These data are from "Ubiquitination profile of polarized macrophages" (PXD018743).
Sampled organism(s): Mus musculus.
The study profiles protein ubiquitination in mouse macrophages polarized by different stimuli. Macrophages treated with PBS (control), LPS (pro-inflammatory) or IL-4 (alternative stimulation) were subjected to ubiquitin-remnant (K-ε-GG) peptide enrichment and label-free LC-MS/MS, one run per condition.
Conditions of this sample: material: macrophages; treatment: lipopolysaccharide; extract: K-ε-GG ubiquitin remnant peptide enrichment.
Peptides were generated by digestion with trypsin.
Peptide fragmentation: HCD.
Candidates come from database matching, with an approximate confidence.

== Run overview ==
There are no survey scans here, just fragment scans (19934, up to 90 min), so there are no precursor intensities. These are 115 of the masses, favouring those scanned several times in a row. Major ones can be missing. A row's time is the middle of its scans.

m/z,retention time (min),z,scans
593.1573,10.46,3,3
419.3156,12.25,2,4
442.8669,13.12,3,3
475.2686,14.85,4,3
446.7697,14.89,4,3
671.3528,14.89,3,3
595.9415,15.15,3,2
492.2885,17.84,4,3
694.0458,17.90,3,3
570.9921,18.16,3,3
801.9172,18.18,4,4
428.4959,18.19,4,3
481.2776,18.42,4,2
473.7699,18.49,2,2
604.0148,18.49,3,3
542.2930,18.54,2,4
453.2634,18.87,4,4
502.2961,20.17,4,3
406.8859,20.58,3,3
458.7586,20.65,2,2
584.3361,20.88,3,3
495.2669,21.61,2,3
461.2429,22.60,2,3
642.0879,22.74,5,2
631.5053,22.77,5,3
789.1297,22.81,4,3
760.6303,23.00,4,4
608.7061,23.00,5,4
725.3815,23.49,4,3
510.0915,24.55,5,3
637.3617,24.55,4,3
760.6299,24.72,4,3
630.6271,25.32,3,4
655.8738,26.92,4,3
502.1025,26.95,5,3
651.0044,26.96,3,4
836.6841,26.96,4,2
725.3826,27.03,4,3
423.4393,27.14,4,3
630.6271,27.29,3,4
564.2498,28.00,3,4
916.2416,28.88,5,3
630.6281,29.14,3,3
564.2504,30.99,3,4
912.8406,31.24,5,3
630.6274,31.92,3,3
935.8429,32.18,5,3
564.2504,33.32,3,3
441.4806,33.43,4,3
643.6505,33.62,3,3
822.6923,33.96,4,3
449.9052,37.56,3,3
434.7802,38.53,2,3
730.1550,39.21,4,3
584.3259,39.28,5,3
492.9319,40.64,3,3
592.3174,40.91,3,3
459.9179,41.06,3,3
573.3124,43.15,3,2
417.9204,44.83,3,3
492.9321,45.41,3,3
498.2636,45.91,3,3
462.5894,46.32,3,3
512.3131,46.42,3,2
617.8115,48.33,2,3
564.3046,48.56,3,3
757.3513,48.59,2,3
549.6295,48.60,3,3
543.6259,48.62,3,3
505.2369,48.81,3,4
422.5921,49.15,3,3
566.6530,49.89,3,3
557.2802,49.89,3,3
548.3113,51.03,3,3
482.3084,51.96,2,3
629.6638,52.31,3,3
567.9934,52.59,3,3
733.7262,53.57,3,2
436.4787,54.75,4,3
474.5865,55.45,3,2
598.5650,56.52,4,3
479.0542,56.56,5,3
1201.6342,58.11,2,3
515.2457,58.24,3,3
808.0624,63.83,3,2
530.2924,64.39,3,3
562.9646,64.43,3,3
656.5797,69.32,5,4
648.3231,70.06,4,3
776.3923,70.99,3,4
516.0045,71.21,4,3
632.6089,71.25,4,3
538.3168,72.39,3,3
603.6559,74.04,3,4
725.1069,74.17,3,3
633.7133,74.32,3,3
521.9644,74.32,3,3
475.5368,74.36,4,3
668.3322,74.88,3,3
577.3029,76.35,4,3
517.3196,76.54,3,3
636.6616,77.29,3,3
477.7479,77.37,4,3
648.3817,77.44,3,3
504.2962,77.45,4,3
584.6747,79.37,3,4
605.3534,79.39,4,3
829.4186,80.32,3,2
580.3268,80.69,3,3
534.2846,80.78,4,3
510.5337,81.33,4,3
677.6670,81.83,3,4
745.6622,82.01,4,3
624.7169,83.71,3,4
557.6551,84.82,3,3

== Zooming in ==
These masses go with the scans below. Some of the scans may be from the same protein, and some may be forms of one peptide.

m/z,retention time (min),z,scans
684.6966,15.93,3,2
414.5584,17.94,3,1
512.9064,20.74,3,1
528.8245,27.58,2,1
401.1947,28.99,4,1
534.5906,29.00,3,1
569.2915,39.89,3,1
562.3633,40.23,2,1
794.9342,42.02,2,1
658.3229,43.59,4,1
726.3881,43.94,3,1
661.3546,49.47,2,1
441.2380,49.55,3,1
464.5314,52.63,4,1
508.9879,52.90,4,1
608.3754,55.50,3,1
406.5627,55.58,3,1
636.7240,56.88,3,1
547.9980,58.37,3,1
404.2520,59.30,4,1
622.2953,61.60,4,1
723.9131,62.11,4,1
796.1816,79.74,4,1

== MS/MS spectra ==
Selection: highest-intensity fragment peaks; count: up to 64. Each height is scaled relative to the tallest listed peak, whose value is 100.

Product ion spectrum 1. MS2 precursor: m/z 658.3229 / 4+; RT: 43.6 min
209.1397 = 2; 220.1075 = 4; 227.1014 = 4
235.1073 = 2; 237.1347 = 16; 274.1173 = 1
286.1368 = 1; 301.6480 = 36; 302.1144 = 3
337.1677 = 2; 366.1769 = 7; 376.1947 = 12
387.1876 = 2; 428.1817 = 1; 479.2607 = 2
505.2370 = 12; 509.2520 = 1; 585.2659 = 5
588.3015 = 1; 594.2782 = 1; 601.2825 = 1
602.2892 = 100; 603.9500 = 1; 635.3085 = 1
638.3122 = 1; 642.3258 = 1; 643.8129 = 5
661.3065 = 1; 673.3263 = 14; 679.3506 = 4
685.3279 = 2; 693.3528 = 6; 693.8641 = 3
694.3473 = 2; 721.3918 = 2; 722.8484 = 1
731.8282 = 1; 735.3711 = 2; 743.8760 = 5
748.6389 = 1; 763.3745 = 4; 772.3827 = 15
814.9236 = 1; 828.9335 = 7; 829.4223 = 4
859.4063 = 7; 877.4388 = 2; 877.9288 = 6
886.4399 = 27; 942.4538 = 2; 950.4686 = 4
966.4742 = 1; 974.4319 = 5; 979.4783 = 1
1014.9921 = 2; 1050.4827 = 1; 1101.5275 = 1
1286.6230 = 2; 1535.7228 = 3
Fragment ions: 376.1947 is y3, 505.2370 is y4, 602.2892 is y5, 301.6480 is y5²⁺, 673.3263 is y6, 337.1677 is y6²⁺, 859.4063 is y7, 974.4319 is y8, 594.2782 is y16³⁺, 237.1347 is b2, 366.1769 is b3, 479.2607 is b4, 721.3918 is b5, 1286.6230 is b10, 643.8129 is b10²⁺, 693.3528 is b11²⁺, 743.8760 is b12²⁺, 772.3827 is b13²⁺, 828.9335 is b14²⁺, 886.4399 is b15²⁺, 979.4783 is b16²⁺, 1014.9921 is b17²⁺, 585.2659 is y5-NH3, 635.3085 is b10-NH3²⁺, 763.3745 is b13-H2O²⁺, 877.4388 is b15-H2O²⁺, 877.9288 is b15-NH3²⁺, 209.1397 is a2, 227.1014 is int PE, 274.1173 is int DW-CO, 302.1144 is int DW, 387.1876 is int TGID
Peptide matches:
1) VHELK(gg)EHNGQVTGIDWAPESNR | 99%
From: Actin-related protein 2/3 complex subunit 1B (Arpc1b, Q9WV32)

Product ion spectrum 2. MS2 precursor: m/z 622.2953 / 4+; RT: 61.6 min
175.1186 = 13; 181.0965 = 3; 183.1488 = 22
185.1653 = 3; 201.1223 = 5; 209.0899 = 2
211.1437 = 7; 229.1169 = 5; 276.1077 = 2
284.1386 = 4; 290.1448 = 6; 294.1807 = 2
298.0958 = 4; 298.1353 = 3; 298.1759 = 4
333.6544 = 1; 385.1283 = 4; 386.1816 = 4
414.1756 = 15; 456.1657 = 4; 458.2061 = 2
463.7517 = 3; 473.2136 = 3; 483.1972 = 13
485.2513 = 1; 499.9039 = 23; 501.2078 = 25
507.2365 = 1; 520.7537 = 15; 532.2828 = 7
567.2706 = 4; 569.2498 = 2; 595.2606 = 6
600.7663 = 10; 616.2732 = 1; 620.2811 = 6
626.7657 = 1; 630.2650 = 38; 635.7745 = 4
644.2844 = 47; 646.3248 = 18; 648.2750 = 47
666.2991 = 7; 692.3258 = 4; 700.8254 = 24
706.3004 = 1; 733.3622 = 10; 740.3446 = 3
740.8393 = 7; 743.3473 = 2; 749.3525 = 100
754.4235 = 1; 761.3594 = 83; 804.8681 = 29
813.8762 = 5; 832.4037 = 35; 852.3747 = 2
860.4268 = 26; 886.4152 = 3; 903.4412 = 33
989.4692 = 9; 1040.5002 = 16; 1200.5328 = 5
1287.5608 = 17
Fragment ions: 175.1186 is y1, 290.1448 is y2, 532.2828 is y3, 646.3248 is y4, 832.4037 is y5, 903.4412 is y6, 1040.5002 is y7, 520.7537 is y7²⁺, 1200.5328 is y8, 600.7663 is y8²⁺, 1287.5608 is y9, 644.2844 is y9²⁺, 700.8254 is y10²⁺, 749.3525 is y11²⁺, 499.9039 is y11³⁺, 813.8762 is y12²⁺, 414.1756 is b3, 501.2078 is b4, 648.2750 is b5, 761.3594 is b6, 860.4268 is b7, 989.4692 is b8, 886.4152 is y6-NH3, 635.7745 is y9-NH3²⁺, 740.3446 is y11-H2O²⁺, 740.8393 is y11-NH3²⁺, 804.8681 is y12-H2O²⁺, 483.1972 is b4-H2O, 630.2650 is b5-H2O, 743.3473 is b6-H2O, 386.1816 is a3, 473.2136 is a4, 620.2811 is a5, 733.3622 is a6, 183.1488 is int PI-CO, 201.1223 is int IS, 211.1437 is int PI, 229.1169 is int VE, 298.0958 is int C(cam)H, 298.1759 is int PIS, 385.1283 is int SC(cam)H, 456.1657 is int SC(cam)HA, 458.2061 is int PISC(cam), 485.2513 is int HSFL, 595.2606 is int PISC(cam)H, 666.2991 is int PISC(cam)HA
Peptide matches:
1) (ac)-AYHSFLVEPISC(cam)HAWNK(gg)DR | 99%
From: Actin-related protein 2/3 complex subunit 1B (Arpc1b, Q9WV32)

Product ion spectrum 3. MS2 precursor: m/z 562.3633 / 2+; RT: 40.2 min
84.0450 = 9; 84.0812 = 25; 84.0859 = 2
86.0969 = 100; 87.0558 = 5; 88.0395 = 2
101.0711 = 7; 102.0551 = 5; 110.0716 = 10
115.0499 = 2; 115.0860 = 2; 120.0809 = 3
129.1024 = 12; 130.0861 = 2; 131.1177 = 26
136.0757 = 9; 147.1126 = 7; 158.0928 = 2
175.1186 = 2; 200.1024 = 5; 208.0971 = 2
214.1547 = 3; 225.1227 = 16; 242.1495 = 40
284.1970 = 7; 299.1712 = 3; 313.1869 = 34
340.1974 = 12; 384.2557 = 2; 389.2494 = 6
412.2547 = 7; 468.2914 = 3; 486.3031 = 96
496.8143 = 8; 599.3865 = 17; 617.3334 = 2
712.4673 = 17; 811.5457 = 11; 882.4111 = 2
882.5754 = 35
Fragment ions: 147.1126 is y1, 389.2494 is y2, 486.3031 is y3, 599.3865 is y4, 712.4673 is y5, 811.5457 is y6, 882.5754 is y7, 242.1495 is b2, 313.1869 is b3, 412.2547 is b4, 129.1024 is y1-H2O, 130.0861 is y1-NH3, 468.2914 is y3-H2O, 225.1227 is b2-NH3, 214.1547 is a2, 200.1024 is int QA, 284.1970 is int AVL, 299.1712 is int QAV, 340.1974 is int PK(gg), 84.0450 is imm(Q-NH3), 84.0812 is imm(K-NH3), 86.0969 is imm(L/I), 101.0711 is imm(Q)
Peptide matches:
1) IQAVLLPK(gg)K | 99%
From: Histone H2A type 1-B (H2ac4, C0HKE1) (or a close relative)

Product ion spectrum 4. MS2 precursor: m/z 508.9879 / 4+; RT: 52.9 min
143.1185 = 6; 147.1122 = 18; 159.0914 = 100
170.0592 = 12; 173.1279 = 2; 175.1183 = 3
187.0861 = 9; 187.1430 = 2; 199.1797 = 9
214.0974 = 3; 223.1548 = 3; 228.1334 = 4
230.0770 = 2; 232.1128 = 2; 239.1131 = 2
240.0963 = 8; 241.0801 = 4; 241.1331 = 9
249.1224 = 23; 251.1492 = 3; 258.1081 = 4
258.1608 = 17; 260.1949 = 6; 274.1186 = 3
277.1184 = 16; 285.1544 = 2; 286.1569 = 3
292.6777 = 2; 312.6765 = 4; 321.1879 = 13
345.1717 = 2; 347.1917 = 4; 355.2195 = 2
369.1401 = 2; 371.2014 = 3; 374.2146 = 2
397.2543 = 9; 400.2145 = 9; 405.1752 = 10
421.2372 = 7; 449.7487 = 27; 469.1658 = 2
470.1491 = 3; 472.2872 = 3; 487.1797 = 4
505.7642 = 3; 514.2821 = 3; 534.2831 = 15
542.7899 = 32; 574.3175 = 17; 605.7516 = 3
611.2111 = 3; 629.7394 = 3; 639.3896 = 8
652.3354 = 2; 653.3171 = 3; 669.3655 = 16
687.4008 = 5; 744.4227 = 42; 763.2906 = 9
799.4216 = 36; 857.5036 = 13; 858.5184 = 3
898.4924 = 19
Fragment ions: 147.1122 is y1, 260.1949 is y2, 397.2543 is y3, 639.3896 is y4, 799.4216 is y5, 400.2145 is y5²⁺, 898.4924 is y6, 449.7487 is y6²⁺, 542.7899 is y7²⁺, 277.1184 is b2, 405.1752 is b3, 763.2906 is b6, 249.1224 is a2, 223.1548 is int HI-CO, 230.0770 is int ND, 240.0963 is int EQ-H2O, 251.1492 is int HI, 258.1081 is int EQ, 487.1797 is int QEND, 653.3171 is int C(cam)K(gg)HI, 159.0914 is imm(W)
Peptide matches:
1) FEQENDWWVC(cam)K(gg)HIK | 99%
From: Actin-related protein 2/3 complex subunit 1B (Arpc1b, Q9WV32)

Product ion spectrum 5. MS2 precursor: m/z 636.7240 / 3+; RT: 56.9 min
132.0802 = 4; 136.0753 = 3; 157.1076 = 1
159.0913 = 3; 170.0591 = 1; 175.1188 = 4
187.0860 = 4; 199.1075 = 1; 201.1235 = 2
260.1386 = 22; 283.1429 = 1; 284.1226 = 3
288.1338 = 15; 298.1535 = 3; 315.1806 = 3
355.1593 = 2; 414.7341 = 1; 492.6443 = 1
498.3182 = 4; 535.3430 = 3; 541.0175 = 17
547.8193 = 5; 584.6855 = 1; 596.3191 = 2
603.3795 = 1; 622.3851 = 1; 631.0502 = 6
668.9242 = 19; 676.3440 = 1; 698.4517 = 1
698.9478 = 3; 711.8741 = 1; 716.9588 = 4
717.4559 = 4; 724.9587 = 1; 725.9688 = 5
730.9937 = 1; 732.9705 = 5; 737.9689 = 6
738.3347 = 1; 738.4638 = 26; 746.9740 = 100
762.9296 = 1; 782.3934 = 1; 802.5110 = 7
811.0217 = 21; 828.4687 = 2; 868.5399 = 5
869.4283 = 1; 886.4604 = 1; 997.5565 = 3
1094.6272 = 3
Fragment ions: 175.1188 is y1, 698.4517 is y12²⁺, 746.9740 is y13²⁺, 498.3182 is y13³⁺, 811.0217 is y14²⁺, 541.0175 is y14³⁺, 288.1338 is b2, 157.1076 is y1-H2O, 737.9689 is y13-H2O²⁺, 738.4638 is y13-NH3²⁺, 802.5110 is y14-NH3²⁺, 596.3191 is b5-H2O, 260.1386 is a2, 631.0502 is p-NH3³⁺, 199.1075 is int PT, 315.1806 is int WK, 159.0913 is imm(W)
Peptide matches:
1) TWKPTLVILRINRAAR | 90%
From: Actin-related protein 2/3 complex subunit 1B (Arpc1b, Q9WV32)

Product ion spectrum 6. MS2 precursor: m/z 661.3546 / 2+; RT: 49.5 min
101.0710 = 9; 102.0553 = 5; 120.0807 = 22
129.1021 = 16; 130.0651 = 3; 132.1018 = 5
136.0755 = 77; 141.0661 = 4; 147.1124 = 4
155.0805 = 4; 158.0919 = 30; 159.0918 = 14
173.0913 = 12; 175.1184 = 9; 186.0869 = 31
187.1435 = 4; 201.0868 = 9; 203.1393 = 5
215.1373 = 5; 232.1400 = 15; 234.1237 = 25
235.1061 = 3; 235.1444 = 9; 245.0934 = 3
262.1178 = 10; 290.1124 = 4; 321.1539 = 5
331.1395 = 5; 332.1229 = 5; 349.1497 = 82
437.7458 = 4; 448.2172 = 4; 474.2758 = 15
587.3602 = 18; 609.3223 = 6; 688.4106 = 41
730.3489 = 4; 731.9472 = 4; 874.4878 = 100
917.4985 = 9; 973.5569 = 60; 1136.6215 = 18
Fragment ions: 175.1184 is y1, 232.1400 is y2, 474.2758 is y3, 587.3602 is y4, 688.4106 is y5, 874.4878 is y6, 437.7458 is y6²⁺, 973.5569 is y7, 1136.6215 is y8, 186.0869 is b2, 349.1497 is b3, 448.2172 is b4, 331.1395 is b3-H2O, 332.1229 is b3-NH3, 158.0919 is a2, 321.1539 is a3, 187.1435 is int TL-CO, 215.1373 is int TL, 235.1061 is int AY, 136.0755 is imm(Y), 159.0918 is imm(W)
Peptide matches:
1) NAYVWTLK(gg)GR | 99%
From: Actin-related protein 2/3 complex subunit 1B (Arpc1b, Q9WV32)

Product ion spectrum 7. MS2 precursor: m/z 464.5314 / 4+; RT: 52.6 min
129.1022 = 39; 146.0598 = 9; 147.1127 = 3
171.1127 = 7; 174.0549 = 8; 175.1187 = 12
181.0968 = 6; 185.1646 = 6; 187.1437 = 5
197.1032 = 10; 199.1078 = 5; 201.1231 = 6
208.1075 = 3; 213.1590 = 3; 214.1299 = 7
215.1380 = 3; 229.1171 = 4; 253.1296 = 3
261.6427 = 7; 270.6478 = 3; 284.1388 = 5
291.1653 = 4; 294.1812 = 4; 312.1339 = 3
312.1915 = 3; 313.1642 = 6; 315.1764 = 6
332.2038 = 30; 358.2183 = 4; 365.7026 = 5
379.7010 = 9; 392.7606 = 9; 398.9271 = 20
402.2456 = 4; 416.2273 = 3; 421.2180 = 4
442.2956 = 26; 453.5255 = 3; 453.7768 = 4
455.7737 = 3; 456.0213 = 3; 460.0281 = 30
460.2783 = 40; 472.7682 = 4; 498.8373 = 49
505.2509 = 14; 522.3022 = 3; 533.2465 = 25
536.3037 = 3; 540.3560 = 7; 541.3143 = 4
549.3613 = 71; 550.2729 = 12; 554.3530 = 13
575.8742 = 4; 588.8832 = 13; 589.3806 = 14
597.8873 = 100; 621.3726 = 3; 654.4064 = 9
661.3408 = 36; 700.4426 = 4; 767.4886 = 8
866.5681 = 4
Fragment ions: 175.1187 is y1, 402.2456 is y3, 392.7606 is y6²⁺, 442.2956 is y7²⁺, 498.8373 is y8²⁺, 549.3613 is y9²⁺, 597.8873 is y10²⁺, 398.9271 is y10³⁺, 214.1299 is b2, 315.1764 is b3, 533.2465 is b4, 661.3408 is b5, 379.7010 is b6²⁺, 536.3037 is b9²⁺, 654.4064 is y5-NH3, 767.4886 is y6-NH3, 540.3560 is y9-H2O²⁺, 588.8832 is y10-H2O²⁺, 197.1032 is b2-NH3, 421.2180 is b7-H2O²⁺, 505.2509 is a4, 460.0281 is p-H2O⁴⁺, 460.2783 is p-NH3⁴⁺, 171.1127 is int PT-CO, 181.0968 is int PT-H2O, 185.1646 is int LV-CO, 187.1437 is int TL-CO, 199.1078 is int PT, 213.1590 is int LV, 215.1380 is int TL, 294.1812 is int PTL-H2O, 312.1915 is int PTL, 589.3806 is y10-H2O²⁺ M+1
Peptide matches:
1) GRTW(diox)KPTLVILRINR | 90%
From: Actin-related protein 2/3 complex subunit 1B (Arpc1b, Q9WV32)

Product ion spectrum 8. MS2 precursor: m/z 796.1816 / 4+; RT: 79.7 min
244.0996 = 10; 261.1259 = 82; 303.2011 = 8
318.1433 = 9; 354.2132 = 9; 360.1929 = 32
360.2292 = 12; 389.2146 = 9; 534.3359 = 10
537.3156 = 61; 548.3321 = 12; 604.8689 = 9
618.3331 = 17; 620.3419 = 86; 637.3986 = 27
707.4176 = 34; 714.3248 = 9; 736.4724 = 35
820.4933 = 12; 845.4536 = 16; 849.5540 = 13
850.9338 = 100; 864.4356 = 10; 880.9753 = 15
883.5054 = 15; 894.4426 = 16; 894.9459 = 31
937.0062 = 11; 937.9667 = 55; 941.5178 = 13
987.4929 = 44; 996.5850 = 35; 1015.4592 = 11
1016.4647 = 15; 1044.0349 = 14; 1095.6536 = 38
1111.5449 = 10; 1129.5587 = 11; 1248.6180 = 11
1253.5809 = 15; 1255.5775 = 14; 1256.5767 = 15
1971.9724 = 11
Fragment ions: 303.2011 is y3, 360.2292 is y4, 620.3419 is y6, 1111.5449 is y10, 1248.6180 is y11, 850.9338 is y16²⁺, 894.4426 is y17²⁺, 937.9667 is y18²⁺, 987.4929 is y19²⁺, 1044.0349 is y20²⁺, 261.1259 is b2, 360.1929 is b3, 883.5054 is b9, 996.5850 is b10, 1095.6536 is b11, 548.3321 is b11²⁺, 604.8689 is b12²⁺, 941.5178 is b27³⁺, 318.1433 is int PYG, 354.2132 is int PAGK, 894.9459 is y17²⁺ M+1
Peptide matches:
1) LM(ox)VPAGKGLIVIVSSPGGLQHMFNVPYGVGK | 90%
From: Dehydrogenase/reductase SDR family member 1 (Dhrs1, Q99L04)

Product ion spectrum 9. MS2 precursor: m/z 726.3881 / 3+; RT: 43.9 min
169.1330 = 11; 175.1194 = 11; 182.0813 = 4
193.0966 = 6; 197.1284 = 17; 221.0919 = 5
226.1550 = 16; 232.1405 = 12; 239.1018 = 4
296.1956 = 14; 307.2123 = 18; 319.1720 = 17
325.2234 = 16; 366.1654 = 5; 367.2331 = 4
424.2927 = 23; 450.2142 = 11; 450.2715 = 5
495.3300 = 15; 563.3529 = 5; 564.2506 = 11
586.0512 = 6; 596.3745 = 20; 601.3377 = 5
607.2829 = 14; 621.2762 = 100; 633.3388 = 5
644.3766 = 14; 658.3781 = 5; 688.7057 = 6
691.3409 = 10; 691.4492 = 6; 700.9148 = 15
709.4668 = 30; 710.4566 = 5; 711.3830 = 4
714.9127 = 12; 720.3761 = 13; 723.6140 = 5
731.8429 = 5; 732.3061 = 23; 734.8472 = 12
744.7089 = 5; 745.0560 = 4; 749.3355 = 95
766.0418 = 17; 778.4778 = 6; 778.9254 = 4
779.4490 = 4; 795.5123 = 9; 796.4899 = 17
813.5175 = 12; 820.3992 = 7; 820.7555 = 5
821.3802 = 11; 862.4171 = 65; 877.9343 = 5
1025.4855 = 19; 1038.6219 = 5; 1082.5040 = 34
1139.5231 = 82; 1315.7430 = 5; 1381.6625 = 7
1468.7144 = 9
Fragment ions: 175.1194 is y1, 232.1405 is y2, 319.1720 is y3, 450.2142 is y4, 564.2506 is y5, 621.2762 is y6, 749.3355 is y7, 862.4171 is y8, 1025.4855 is y9, 1082.5040 is y10, 1139.5231 is y11, 1381.6625 is y12, 691.3409 is y12²⁺, 1468.7144 is y13, 734.8472 is y13²⁺, 226.1550 is b2, 325.2234 is b3, 424.2927 is b4, 495.3300 is b5, 596.3745 is b6, 709.4668 is b7, 796.4899 is b8, 1038.6219 is b9, 1315.7430 is b12, 658.3781 is b12²⁺, 714.9127 is b13²⁺, 732.3061 is y7-NH3, 366.1654 is y7-H2O²⁺, 307.2123 is b3-H2O, 691.4492 is b7-H2O, 778.4778 is b8-H2O, 720.3761 is p-H2O³⁺, 169.1330 is int PV-CO, 193.0966 is int GY-CO, 197.1284 is int PV, 221.0919 is int GY, 296.1956 is int PVV, 367.2331 is int PVVA
Peptide matches:
1) KPVVATISK(gg)GGYLQGNMSGR | 99%
From: Cystine/glutamate transporter (Slc7a11, Q9WTR6)

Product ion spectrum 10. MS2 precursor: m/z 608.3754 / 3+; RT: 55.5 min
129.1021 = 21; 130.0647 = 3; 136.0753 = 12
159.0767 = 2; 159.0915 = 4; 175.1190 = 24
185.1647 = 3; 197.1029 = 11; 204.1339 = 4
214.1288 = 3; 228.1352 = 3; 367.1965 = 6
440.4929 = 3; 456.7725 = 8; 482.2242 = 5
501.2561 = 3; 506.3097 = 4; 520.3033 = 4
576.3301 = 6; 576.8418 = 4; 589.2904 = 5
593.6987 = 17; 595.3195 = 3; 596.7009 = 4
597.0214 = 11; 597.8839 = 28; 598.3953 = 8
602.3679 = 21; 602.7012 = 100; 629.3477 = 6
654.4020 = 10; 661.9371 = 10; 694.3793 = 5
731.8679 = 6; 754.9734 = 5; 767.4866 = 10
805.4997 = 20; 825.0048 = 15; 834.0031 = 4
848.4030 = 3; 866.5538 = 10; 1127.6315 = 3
Compared with scan 7, the neutral mass is about 31.99 Da lighter. The peaks in common include that scan's b2, y1 and y10²⁺. Moved by the same mass, divided by the ion's charge: scan 7's b4 to 501.2561, b5 to 629.3477, b9²⁺ to 520.3033.
Fragment ions: 175.1190 is y1, 597.8839 is y10²⁺, 661.9371 is y11²⁺, 754.9734 is y12²⁺, 805.4997 is y13²⁺, 214.1288 is b2, 501.2561 is b4, 629.3477 is b5, 520.3033 is b9²⁺, 576.8418 is b10²⁺, 825.0048 is b14²⁺, 654.4020 is y5-NH3, 767.4866 is y6-NH3, 866.5538 is y7-NH3, 197.1029 is b2-NH3, 602.3679 is p-H2O³⁺, 602.7012 is p-NH3³⁺, 228.1352 is int IN, 159.0915 is imm(W)
Peptide matches:
1) GRTWKPTLVILRINR | 99%
From: Actin-related protein 2/3 complex subunit 1B (Arpc1b, Q9WV32)

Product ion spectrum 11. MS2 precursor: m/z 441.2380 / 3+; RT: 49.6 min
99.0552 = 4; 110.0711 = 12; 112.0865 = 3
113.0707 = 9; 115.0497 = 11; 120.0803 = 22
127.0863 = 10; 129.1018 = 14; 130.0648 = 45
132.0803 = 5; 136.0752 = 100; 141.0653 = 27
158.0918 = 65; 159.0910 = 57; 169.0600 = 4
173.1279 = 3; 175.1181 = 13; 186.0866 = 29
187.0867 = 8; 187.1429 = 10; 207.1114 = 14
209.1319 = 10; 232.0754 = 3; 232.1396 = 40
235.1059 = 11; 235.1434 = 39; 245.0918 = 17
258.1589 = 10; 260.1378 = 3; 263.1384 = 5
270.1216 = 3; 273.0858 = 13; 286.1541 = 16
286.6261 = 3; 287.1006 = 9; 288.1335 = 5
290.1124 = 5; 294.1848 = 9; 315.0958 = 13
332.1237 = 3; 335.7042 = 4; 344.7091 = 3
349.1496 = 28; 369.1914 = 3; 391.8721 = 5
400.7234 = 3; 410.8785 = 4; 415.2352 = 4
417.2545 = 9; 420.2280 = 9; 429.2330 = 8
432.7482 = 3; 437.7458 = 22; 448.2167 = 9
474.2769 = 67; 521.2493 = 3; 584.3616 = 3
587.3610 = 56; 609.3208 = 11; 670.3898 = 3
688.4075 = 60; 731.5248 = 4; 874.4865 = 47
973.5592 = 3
Same neutral mass as scan 6, at another charge and at about the same time. Shared peaks include that scan's y1, y2, y3, y4, y5, y6, y6²⁺ and y7.
Fragment ions: 175.1181 is y1, 232.1396 is y2, 474.2769 is y3, 587.3610 is y4, 294.1848 is y4²⁺, 688.4075 is y5, 344.7091 is y5²⁺, 874.4865 is y6, 437.7458 is y6²⁺, 973.5592 is y7, 186.0866 is b2, 349.1496 is b3, 448.2167 is b4, 335.7042 is y5-H2O²⁺, 429.2330 is y6-NH3²⁺, 169.0600 is b2-NH3, 332.1237 is b3-NH3, 158.0918 is a2, 207.1114 is int AY-CO, 235.1059 is int AY, 235.1434 is int YV-CO, 258.1589 is int VW-CO, 260.1378 is int WT-CO, 263.1384 is int YV, 270.1216 is int WT-H2O, 286.1541 is int VW, 288.1335 is int WT, 112.0865 is imm(R-NH3), 136.0752 is imm(Y), 159.0910 is imm(W)
Peptide matches:
1) NAYVWTLK(gg)GR | 99%
From: Actin-related protein 2/3 complex subunit 1B (Arpc1b, Q9WV32)

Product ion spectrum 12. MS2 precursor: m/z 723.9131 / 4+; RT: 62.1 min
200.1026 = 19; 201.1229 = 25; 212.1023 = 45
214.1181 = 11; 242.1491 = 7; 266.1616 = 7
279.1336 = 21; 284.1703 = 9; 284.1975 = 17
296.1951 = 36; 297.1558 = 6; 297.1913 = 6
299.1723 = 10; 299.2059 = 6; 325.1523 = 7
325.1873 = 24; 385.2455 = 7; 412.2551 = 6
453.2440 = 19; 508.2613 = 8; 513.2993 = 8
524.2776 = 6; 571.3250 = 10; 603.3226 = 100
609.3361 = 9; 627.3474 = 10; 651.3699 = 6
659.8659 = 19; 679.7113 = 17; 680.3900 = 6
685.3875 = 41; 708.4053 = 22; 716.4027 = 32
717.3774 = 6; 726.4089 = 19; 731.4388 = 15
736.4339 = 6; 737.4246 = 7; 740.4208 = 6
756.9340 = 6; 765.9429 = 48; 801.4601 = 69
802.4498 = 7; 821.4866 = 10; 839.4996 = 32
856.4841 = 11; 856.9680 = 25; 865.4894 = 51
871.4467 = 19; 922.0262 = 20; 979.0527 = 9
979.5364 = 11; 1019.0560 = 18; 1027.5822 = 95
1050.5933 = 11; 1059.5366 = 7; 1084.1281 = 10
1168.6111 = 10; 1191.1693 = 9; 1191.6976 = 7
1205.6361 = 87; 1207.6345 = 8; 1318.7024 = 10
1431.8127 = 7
Fragment ions: 284.1703 is y2, 508.2613 is y4, 1205.6361 is y9, 603.3226 is y9²⁺, 1318.7024 is y10, 659.8659 is y10²⁺, 1431.8127 is y11, 716.4027 is y11²⁺, 765.9429 is y12²⁺, 801.4601 is y13²⁺, 865.4894 is y14²⁺, 922.0262 is y15²⁺, 979.0527 is y16²⁺, 1027.5822 is y17²⁺, 685.3875 is y17³⁺, 1084.1281 is y18²⁺, 201.1229 is b2, 385.2455 is b4, 513.2993 is b5, 627.3474 is b7, 726.4089 is b8, 839.4996 is b9, 1050.5933 is b11, 266.1616 is y2-H2O, 756.9340 is y12-H2O²⁺, 856.4841 is y14-H2O²⁺, 856.9680 is y14-NH3²⁺, 1019.0560 is y17-NH3²⁺, 296.1951 is b3-H2O, 609.3361 is b7-H2O, 708.4053 is b8-H2O, 821.4866 is b9-H2O, 200.1026 is int AQ, 212.1023 is int PN, 214.1181 is int GGV, 242.1491 is int IQ, 284.1975 is int AVL, 299.1723 is int QAV, 325.1873 is int LPN, 412.2551 is int IQAV, 453.2440 is int PNIQ
Peptide matches:
1) VTIAQGGVLPNIQAVLLPK(gg)KTESHHK | 50%
2) VTIAQGGVLPNIQAVLLPKK(gg)TESHHK | 45%
From: Histone H2A type 1-B (H2ac4, C0HKE1) (or a close relative)

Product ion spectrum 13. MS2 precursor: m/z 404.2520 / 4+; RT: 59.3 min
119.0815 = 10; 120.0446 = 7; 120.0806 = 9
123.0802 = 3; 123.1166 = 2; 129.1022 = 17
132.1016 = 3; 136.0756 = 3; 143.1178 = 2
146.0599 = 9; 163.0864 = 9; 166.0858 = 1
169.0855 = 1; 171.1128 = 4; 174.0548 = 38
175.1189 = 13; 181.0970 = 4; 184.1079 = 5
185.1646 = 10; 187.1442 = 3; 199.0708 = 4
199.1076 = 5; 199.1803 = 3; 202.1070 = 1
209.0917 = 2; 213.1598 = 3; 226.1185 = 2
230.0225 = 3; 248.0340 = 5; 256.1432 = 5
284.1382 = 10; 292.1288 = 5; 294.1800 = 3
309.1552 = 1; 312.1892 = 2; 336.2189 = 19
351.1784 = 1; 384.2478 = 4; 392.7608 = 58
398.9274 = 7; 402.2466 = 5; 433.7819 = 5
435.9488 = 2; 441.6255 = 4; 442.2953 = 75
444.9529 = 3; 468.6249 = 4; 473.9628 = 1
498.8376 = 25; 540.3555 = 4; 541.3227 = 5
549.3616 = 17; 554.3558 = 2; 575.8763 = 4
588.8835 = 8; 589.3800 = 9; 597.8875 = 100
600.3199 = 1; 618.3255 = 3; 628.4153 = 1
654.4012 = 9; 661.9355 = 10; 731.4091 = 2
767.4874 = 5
Relative to scan 10, the neutral mass is about 209.13 Da lighter. Recurring here: scan 10's y1, y10²⁺ and y11²⁺. Moved by the same mass: scan 10's b4 to 292.1288 (b2 here).
Fragment ions: 175.1189 is y1, 402.2466 is y3, 336.2189 is y5²⁺, 392.7608 is y6²⁺, 442.2953 is y7²⁺, 498.8376 is y8²⁺, 549.3616 is y9²⁺, 597.8875 is y10²⁺, 398.9274 is y10³⁺, 661.9355 is y11²⁺, 441.6255 is y11³⁺, 292.1288 is b2, 618.3255 is b5, 731.4091 is b6, 541.3227 is y4-NH3, 654.4012 is y5-NH3, 767.4874 is y6-NH3, 384.2478 is y6-NH3²⁺, 433.7819 is y7-NH3²⁺, 540.3555 is y9-H2O²⁺, 588.8835 is y10-H2O²⁺, 589.3800 is y10-NH3²⁺, 600.3199 is b5-H2O, 171.1128 is int PT-CO, 181.0970 is int PT-H2O, 185.1646 is int LV-CO, 199.1076 is int PT, 213.1598 is int LV, 294.1800 is int PTL-H2O, 312.1892 is int PTL
Peptide matches:
1) TW(kyn)KPTLVILRINR | 90%
From: Actin-related protein 2/3 complex subunit 1B (Arpc1b, Q9WV32)

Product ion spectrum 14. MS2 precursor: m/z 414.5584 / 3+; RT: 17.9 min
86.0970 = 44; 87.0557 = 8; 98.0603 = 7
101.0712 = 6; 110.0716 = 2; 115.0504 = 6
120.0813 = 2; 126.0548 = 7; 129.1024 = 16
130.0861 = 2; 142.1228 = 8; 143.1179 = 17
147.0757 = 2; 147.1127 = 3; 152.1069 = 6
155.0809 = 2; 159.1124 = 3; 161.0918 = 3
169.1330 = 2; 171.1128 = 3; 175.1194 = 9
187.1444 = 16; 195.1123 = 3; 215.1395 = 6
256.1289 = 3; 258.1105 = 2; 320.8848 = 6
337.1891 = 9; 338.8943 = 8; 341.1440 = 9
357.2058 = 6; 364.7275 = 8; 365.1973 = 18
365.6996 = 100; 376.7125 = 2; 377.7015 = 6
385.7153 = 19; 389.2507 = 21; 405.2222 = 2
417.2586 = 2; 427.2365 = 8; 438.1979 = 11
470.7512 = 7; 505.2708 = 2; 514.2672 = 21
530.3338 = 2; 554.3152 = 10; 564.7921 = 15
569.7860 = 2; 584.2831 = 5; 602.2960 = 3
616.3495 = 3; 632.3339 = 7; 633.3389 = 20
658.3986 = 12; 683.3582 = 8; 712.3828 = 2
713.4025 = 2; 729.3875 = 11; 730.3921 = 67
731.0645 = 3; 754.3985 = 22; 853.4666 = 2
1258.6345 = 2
Fragment ions: 175.1194 is y1, 417.2586 is y2, 554.3152 is y3, 683.3582 is y4, 754.3985 is y5, 377.7015 is y5²⁺, 853.4666 is y6, 427.2365 is y6²⁺, 470.7512 is y7²⁺, 514.2672 is y8²⁺, 564.7921 is y9²⁺, 215.1395 is b2, 187.1444 is a2, 86.0970 is imm(L/I), 110.0716 is imm(H)
Peptide matches:
1) LTSSVAEHK(gg)R | 99%
From: Supervillin (Svil, Q8K4L3)

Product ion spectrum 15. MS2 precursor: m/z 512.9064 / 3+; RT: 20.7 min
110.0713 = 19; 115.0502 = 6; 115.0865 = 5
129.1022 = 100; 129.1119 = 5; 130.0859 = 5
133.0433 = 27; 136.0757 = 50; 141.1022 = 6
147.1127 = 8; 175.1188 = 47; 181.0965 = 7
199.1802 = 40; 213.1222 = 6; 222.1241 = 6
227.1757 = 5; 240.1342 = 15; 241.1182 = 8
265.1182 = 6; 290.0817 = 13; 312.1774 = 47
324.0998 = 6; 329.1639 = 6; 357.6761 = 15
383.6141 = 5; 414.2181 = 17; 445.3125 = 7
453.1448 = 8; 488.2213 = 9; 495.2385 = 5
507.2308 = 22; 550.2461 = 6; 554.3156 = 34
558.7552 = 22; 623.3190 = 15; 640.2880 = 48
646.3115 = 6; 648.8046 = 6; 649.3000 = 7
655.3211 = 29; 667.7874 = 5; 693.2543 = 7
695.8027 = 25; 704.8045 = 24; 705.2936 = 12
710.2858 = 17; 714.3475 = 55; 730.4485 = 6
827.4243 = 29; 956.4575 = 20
Fragment ions: 175.1188 is y1, 312.1774 is y2, 554.3156 is y3, 714.3475 is y4, 357.6761 is y4²⁺, 827.4243 is y5, 414.2181 is y5²⁺, 558.7552 is y7²⁺, 640.2880 is y8²⁺, 704.8045 is y9²⁺, 710.2858 is b5, 550.2461 is y7-NH3²⁺, 695.8027 is y9-H2O²⁺, 240.1342 is b2-H2O, 241.1182 is b2-NH3, 693.2543 is b5-NH3, 507.2308 is p-NH3³⁺, 290.0817 is int C(cam)E, 324.0998 is int YC(cam), 453.1448 is int EYC(cam), 110.0713 is imm(H), 129.1119 is imm(R), 133.0433 is imm(C(cam)), 136.0757 is imm(Y)
Peptide matches:
1) KEYC(cam)ELC(cam)K(gg)HR | 99%
From: E3 ubiquitin-protein ligase MARCHF6 (Marchf6, Q6ZQ89)

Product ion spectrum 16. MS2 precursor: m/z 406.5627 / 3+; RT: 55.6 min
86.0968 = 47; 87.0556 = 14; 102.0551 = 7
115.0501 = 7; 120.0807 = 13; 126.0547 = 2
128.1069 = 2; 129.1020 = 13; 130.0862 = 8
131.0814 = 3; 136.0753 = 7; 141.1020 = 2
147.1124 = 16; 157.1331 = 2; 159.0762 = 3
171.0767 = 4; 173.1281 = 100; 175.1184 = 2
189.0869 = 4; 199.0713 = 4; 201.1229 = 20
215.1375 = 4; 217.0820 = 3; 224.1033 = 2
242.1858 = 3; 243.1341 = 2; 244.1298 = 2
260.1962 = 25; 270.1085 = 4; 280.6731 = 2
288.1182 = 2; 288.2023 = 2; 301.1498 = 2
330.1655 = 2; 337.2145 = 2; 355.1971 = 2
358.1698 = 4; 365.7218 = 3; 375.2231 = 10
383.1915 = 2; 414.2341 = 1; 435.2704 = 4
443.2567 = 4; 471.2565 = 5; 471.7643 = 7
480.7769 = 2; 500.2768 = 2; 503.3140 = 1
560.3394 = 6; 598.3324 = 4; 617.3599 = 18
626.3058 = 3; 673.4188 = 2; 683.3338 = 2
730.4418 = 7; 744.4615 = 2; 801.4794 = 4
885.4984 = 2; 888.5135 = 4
Fragment ions: 147.1124 is y1, 260.1962 is y2, 375.2231 is y3, 617.3599 is y4, 730.4418 is y5, 365.7218 is y5²⁺, 801.4794 is y6, 888.5135 is y7, 201.1229 is b2, 330.1655 is b3, 129.1020 is y1-H2O, 130.0862 is y1-NH3, 242.1858 is y2-H2O, 500.2768 is y8-H2O²⁺, 173.1281 is a2, 131.0814 is int SA-CO, 159.0762 is int SA, 189.0869 is int ES-CO, 199.0713 is int ES-H2O, 215.1375 is int LE-CO, 217.0820 is int ES, 243.1341 is int LE, 270.1085 is int ESA-H2O, 288.1182 is int ESA, 358.1698 is int K(gg)D, 471.2565 is int LK(gg)D, 86.0968 is imm(L/I), 102.0551 is imm(E)
Peptide matches:
1) SLESALK(gg)DLK | 99%
From: Actin-related protein 2/3 complex subunit 1B (Arpc1b, Q9WV32)

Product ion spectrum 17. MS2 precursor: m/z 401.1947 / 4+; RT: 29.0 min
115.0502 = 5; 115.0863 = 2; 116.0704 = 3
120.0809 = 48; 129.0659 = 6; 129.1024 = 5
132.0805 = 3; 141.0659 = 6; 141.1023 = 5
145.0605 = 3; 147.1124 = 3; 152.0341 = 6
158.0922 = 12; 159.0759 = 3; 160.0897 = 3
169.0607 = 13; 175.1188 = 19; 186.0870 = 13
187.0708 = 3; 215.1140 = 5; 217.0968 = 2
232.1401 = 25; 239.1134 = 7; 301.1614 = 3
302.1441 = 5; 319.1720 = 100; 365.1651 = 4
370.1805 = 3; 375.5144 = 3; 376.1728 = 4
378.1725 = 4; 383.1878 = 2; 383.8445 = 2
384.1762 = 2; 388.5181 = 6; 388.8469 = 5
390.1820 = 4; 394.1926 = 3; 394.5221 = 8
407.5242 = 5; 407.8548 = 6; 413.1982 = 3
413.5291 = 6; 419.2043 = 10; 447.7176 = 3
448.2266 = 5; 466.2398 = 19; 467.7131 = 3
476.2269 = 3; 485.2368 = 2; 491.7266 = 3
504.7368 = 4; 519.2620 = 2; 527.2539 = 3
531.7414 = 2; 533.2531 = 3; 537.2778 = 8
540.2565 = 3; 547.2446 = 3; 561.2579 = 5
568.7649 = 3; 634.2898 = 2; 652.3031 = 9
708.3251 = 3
Fragment ions: 175.1188 is y1, 232.1401 is y2, 319.1720 is y3, 160.0897 is y3²⁺, 466.2398 is y4, 537.2778 is y5, 652.3031 is y6, 186.0870 is b2, 561.2579 is b5, 708.3251 is b6, 568.7649 is b9²⁺, 215.1140 is y2-NH3, 301.1614 is y3-H2O, 302.1441 is y3-NH3, 448.2266 is y4-H2O, 519.2620 is y5-H2O, 634.2898 is y6-H2O, 169.0607 is b2-NH3, 158.0922 is a2, 145.0605 is int SG, 159.0759 is int DA-CO, 187.0708 is int DA, 239.1134 is int TH, 376.1728 is int THH, 120.0809 is imm(F)
Peptide matches:
1) GQTHHFK(gg)DAFSGR | 99%
From: Cystine/glutamate transporter (Slc7a11, Q9WTR6)

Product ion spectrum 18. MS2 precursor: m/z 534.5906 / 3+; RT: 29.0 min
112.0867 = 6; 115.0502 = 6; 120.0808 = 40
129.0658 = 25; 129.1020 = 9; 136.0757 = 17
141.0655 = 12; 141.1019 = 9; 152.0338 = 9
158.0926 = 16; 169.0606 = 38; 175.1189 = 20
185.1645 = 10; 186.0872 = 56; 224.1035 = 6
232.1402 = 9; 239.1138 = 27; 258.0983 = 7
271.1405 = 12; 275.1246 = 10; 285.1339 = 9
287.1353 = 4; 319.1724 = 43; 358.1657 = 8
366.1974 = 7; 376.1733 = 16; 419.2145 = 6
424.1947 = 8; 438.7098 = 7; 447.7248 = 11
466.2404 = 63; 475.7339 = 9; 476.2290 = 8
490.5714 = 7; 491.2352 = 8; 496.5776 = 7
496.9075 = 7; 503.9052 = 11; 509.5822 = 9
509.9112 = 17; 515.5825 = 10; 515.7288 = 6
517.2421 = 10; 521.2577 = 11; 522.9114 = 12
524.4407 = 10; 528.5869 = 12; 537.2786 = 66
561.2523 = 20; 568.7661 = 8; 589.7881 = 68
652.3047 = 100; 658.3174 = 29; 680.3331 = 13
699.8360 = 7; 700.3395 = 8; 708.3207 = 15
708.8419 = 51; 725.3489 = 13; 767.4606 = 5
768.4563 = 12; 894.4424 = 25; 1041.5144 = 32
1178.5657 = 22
The same neutral mass as scan 17, at another charge and at about the same time. The peaks in common include that scan's b6, b9²⁺, y1, y2, y3, y4, y5 and y6.
Fragment ions: 175.1189 is y1, 232.1402 is y2, 319.1724 is y3, 466.2404 is y4, 537.2786 is y5, 652.3047 is y6, 894.4424 is y7, 447.7248 is y7²⁺, 1041.5144 is y8, 521.2577 is y8²⁺, 1178.5657 is y9, 589.7881 is y9²⁺, 658.3174 is y10²⁺, 708.8419 is y11²⁺, 515.5825 is y12³⁺, 186.0872 is b2, 287.1353 is b3, 424.1947 is b4, 561.2523 is b5, 708.3207 is b6, 475.7339 is b7²⁺, 568.7661 is b9²⁺, 699.8360 is y11-H2O²⁺, 169.0606 is b2-NH3, 158.0926 is a2, 528.5869 is p-H2O³⁺, 239.1138 is int TH, 275.1246 is int HH, 285.1339 is int HF, 376.1733 is int THH, 112.0867 is imm(R-NH3), 120.0808 is imm(F), 700.3395 is y11-H2O²⁺ M+1
Peptide matches:
1) GQTHHFK(gg)DAFSGR | 99%
From: Cystine/glutamate transporter (Slc7a11, Q9WTR6)

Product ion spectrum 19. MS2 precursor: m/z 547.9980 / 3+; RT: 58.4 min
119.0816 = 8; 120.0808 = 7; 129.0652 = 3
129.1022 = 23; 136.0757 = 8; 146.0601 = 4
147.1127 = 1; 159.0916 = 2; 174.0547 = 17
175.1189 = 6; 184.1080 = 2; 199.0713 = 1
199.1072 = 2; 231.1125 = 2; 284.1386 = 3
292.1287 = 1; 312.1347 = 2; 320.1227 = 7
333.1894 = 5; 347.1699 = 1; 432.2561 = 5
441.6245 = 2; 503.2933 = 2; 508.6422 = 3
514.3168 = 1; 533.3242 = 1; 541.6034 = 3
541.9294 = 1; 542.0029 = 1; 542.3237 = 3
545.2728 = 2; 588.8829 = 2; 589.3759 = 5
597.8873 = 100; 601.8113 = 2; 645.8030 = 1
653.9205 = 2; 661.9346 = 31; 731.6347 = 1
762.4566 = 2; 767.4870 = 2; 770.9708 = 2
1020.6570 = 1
Fragment ions: 175.1189 is y1, 597.8873 is y10²⁺, 661.9346 is y11²⁺, 441.6245 is y11³⁺, 770.9708 is y12²⁺, 514.3168 is y12³⁺, 320.1227 is b2, 545.2728 is b4, 767.4870 is y6-NH3, 588.8829 is y10-H2O²⁺, 589.3759 is y10-NH3²⁺, 762.4566 is y12-NH3²⁺, 292.1287 is a2, 542.3237 is p-NH3³⁺, 199.1072 is int PT, 347.1699 is int W(diox)K, 159.0916 is imm(W)
Peptide matches:
1) TW(diox)KPTLVILRINR | 40%
From: Actin-related protein 2/3 complex subunit 1B (Arpc1b, Q9WV32), if the peptide is right

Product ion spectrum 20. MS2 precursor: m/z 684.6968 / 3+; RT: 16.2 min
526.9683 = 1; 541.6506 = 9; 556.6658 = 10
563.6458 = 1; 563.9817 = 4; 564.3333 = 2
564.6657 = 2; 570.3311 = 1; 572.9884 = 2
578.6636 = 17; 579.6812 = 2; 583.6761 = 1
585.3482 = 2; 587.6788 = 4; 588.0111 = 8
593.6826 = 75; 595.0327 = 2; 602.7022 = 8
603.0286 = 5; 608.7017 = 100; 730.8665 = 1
Fragment ions: nothing assigned
Peptide matches: no reliable match

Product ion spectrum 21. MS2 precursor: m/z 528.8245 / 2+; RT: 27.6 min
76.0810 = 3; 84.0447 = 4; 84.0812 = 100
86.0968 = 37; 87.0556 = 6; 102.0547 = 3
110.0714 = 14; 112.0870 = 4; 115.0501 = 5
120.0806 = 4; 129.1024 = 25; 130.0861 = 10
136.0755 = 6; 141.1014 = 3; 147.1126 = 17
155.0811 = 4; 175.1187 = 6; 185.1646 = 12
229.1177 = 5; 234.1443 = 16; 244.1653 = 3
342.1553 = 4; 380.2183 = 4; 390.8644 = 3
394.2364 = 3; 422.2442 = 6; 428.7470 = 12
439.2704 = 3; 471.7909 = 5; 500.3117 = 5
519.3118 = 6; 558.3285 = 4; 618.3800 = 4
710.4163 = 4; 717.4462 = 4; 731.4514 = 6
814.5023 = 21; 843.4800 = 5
Fragment ions: 147.1126 is y1, 234.1443 is y2, 519.3118 is y5, 618.3800 is y6, 717.4462 is y7, 814.5023 is y8, 439.2704 is b3, 710.4163 is b6, 129.1024 is y1-H2O, 130.0861 is y1-NH3, 84.0812 is imm(K-NH3), 86.0968 is imm(L/I)
Peptide matches:
1) K(gg)PVVATISK | 99%
From: Cystine/glutamate transporter (Slc7a11, Q9WTR6)

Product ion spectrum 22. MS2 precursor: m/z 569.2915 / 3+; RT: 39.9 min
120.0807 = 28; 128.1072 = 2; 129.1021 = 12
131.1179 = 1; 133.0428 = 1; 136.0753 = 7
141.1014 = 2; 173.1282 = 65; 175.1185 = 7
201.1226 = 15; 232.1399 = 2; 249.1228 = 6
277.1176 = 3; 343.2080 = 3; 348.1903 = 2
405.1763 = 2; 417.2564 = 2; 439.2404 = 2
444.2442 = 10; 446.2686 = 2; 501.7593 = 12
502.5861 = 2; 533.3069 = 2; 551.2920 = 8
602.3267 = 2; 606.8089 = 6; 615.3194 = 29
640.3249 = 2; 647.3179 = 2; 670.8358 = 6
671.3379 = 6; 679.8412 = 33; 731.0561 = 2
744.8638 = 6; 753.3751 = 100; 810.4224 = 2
Fragment ions: 175.1185 is y1, 232.1399 is y2, 444.2442 is y6²⁺, 501.7593 is y7²⁺, 551.2920 is y8²⁺, 615.3194 is y9²⁺, 679.8412 is y10²⁺, 753.3751 is y11²⁺, 502.5861 is y11³⁺, 201.1226 is b2, 348.1903 is b3, 606.8089 is y9-NH3²⁺, 670.8358 is y10-H2O²⁺, 744.8638 is y11-NH3²⁺, 173.1282 is a2, 249.1228 is int FE-CO, 277.1176 is int FE, 405.1763 is int FEQ, 120.0807 is imm(F), 671.3379 is y10-H2O²⁺ M+1
Peptide matches:
1) SLFEQVDREQK(gg)GR | 99%
From: Dehydrogenase/reductase SDR family member 1 (Dhrs1, Q99L04)

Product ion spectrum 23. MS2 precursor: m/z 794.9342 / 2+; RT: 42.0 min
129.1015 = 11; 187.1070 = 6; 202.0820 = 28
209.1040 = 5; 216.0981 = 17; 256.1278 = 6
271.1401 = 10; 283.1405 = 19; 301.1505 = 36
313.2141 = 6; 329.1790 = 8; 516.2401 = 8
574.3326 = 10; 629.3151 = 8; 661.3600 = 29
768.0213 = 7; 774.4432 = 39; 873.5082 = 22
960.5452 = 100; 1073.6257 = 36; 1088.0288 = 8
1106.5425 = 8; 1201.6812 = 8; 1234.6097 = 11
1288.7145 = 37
Fragment ions: 574.3326 is y5, 661.3600 is y6, 774.4432 is y7, 873.5082 is y8, 960.5452 is y9, 1073.6257 is y10, 1201.6812 is y11, 1288.7145 is y12, 202.0820 is b2, 301.1505 is b3, 516.2401 is b5, 629.3151 is b6, 129.1015 is y1-H2O, 283.1405 is b3-H2O, 187.1070 is int SV, 216.0981 is int SQ, 329.1790 is int SQI
Peptide matches:
1) NSVSQISVLSGGK(gg)AK | 98%
From: Actin-related protein 2/3 complex subunit 1B (Arpc1b, Q9WV32)

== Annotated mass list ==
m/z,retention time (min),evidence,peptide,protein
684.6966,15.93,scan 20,unknown,-
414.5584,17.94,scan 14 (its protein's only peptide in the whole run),LTSSVAEHK(gg)R,Svil (rests on one peptide)
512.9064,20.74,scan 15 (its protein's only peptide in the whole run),KEYC(cam)ELC(cam)K(gg)HR,Marchf6 (rests on one peptide)
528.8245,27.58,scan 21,K(gg)PVVATISK,Slc7a11
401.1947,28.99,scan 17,GQTHHFK(gg)DAFSGR,Slc7a11
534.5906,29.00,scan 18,GQTHHFK(gg)DAFSGR,Slc7a11
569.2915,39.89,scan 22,SLFEQVDREQK(gg)GR,Dhrs1
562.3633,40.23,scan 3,IQAVLLPK(gg)K,H2ac4 (or a close relative)
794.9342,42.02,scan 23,NSVSQISVLSGGK(gg)AK,Arpc1b
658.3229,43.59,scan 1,VHELK(gg)EHNGQVTGIDWAPESNR,Arpc1b
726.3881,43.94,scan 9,KPVVATISK(gg)GGYLQGNMSGR,Slc7a11
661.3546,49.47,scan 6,NAYVWTLK(gg)GR,Arpc1b
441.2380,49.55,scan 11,NAYVWTLK(gg)GR,Arpc1b
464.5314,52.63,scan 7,GRTW(diox)KPTLVILRINR,Arpc1b
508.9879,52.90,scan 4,FEQENDWWVC(cam)K(gg)HIK,Arpc1b
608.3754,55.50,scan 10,GRTWKPTLVILRINR,Arpc1b
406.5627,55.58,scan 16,SLESALK(gg)DLK,Arpc1b
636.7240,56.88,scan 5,TWKPTLVILRINRAAR,Arpc1b
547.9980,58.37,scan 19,TW(diox)KPTLVILRINR (only a guess),"Arpc1b, if the peptide is right"
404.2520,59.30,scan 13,TW(kyn)KPTLVILRINR,Arpc1b
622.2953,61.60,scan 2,(ac)-AYHSFLVEPISC(cam)HAWNK(gg)DR,Arpc1b
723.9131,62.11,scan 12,VTIAQGGVLPNIQAVLLPK(gg)KTESHHK (site uncertain),H2ac4 (or a close relative)
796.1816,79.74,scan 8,LM(ox)VPAGKGLIVIVSSPGGLQHMFNVPYGVGK,Dhrs1

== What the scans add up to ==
- Scans 1, 2, 4, 5, 6, 7, 10, 11, 13, 16 and 23: 9 peptides of Actin-related protein 2/3 complex subunit 1B (Arpc1b, Q9WV32). These scans cover residues 2-20, 45-66, 75-100, 125-138, 327-341 and 361-370 of its 372 residues. Scan 19 may belong here too.
- Scans 3 and 12: 2 peptides of Histone H2A type 1-B (H2ac4, C0HKE1). These scans cover residues 101-126 of its 130 residues. Each could also come from a close relative.
- Scans 8 and 22: 2 peptides of Dehydrogenase/reductase SDR family member 1 (Dhrs1, Q99L04). These scans cover residues 73-85 and 137-167 of its 313 residues.
- Scans 9, 17, 18 and 21: 3 peptides of Cystine/glutamate transporter (Slc7a11, Q9WTR6). These scans cover residues 4-23 and 216-228 of its 502 residues.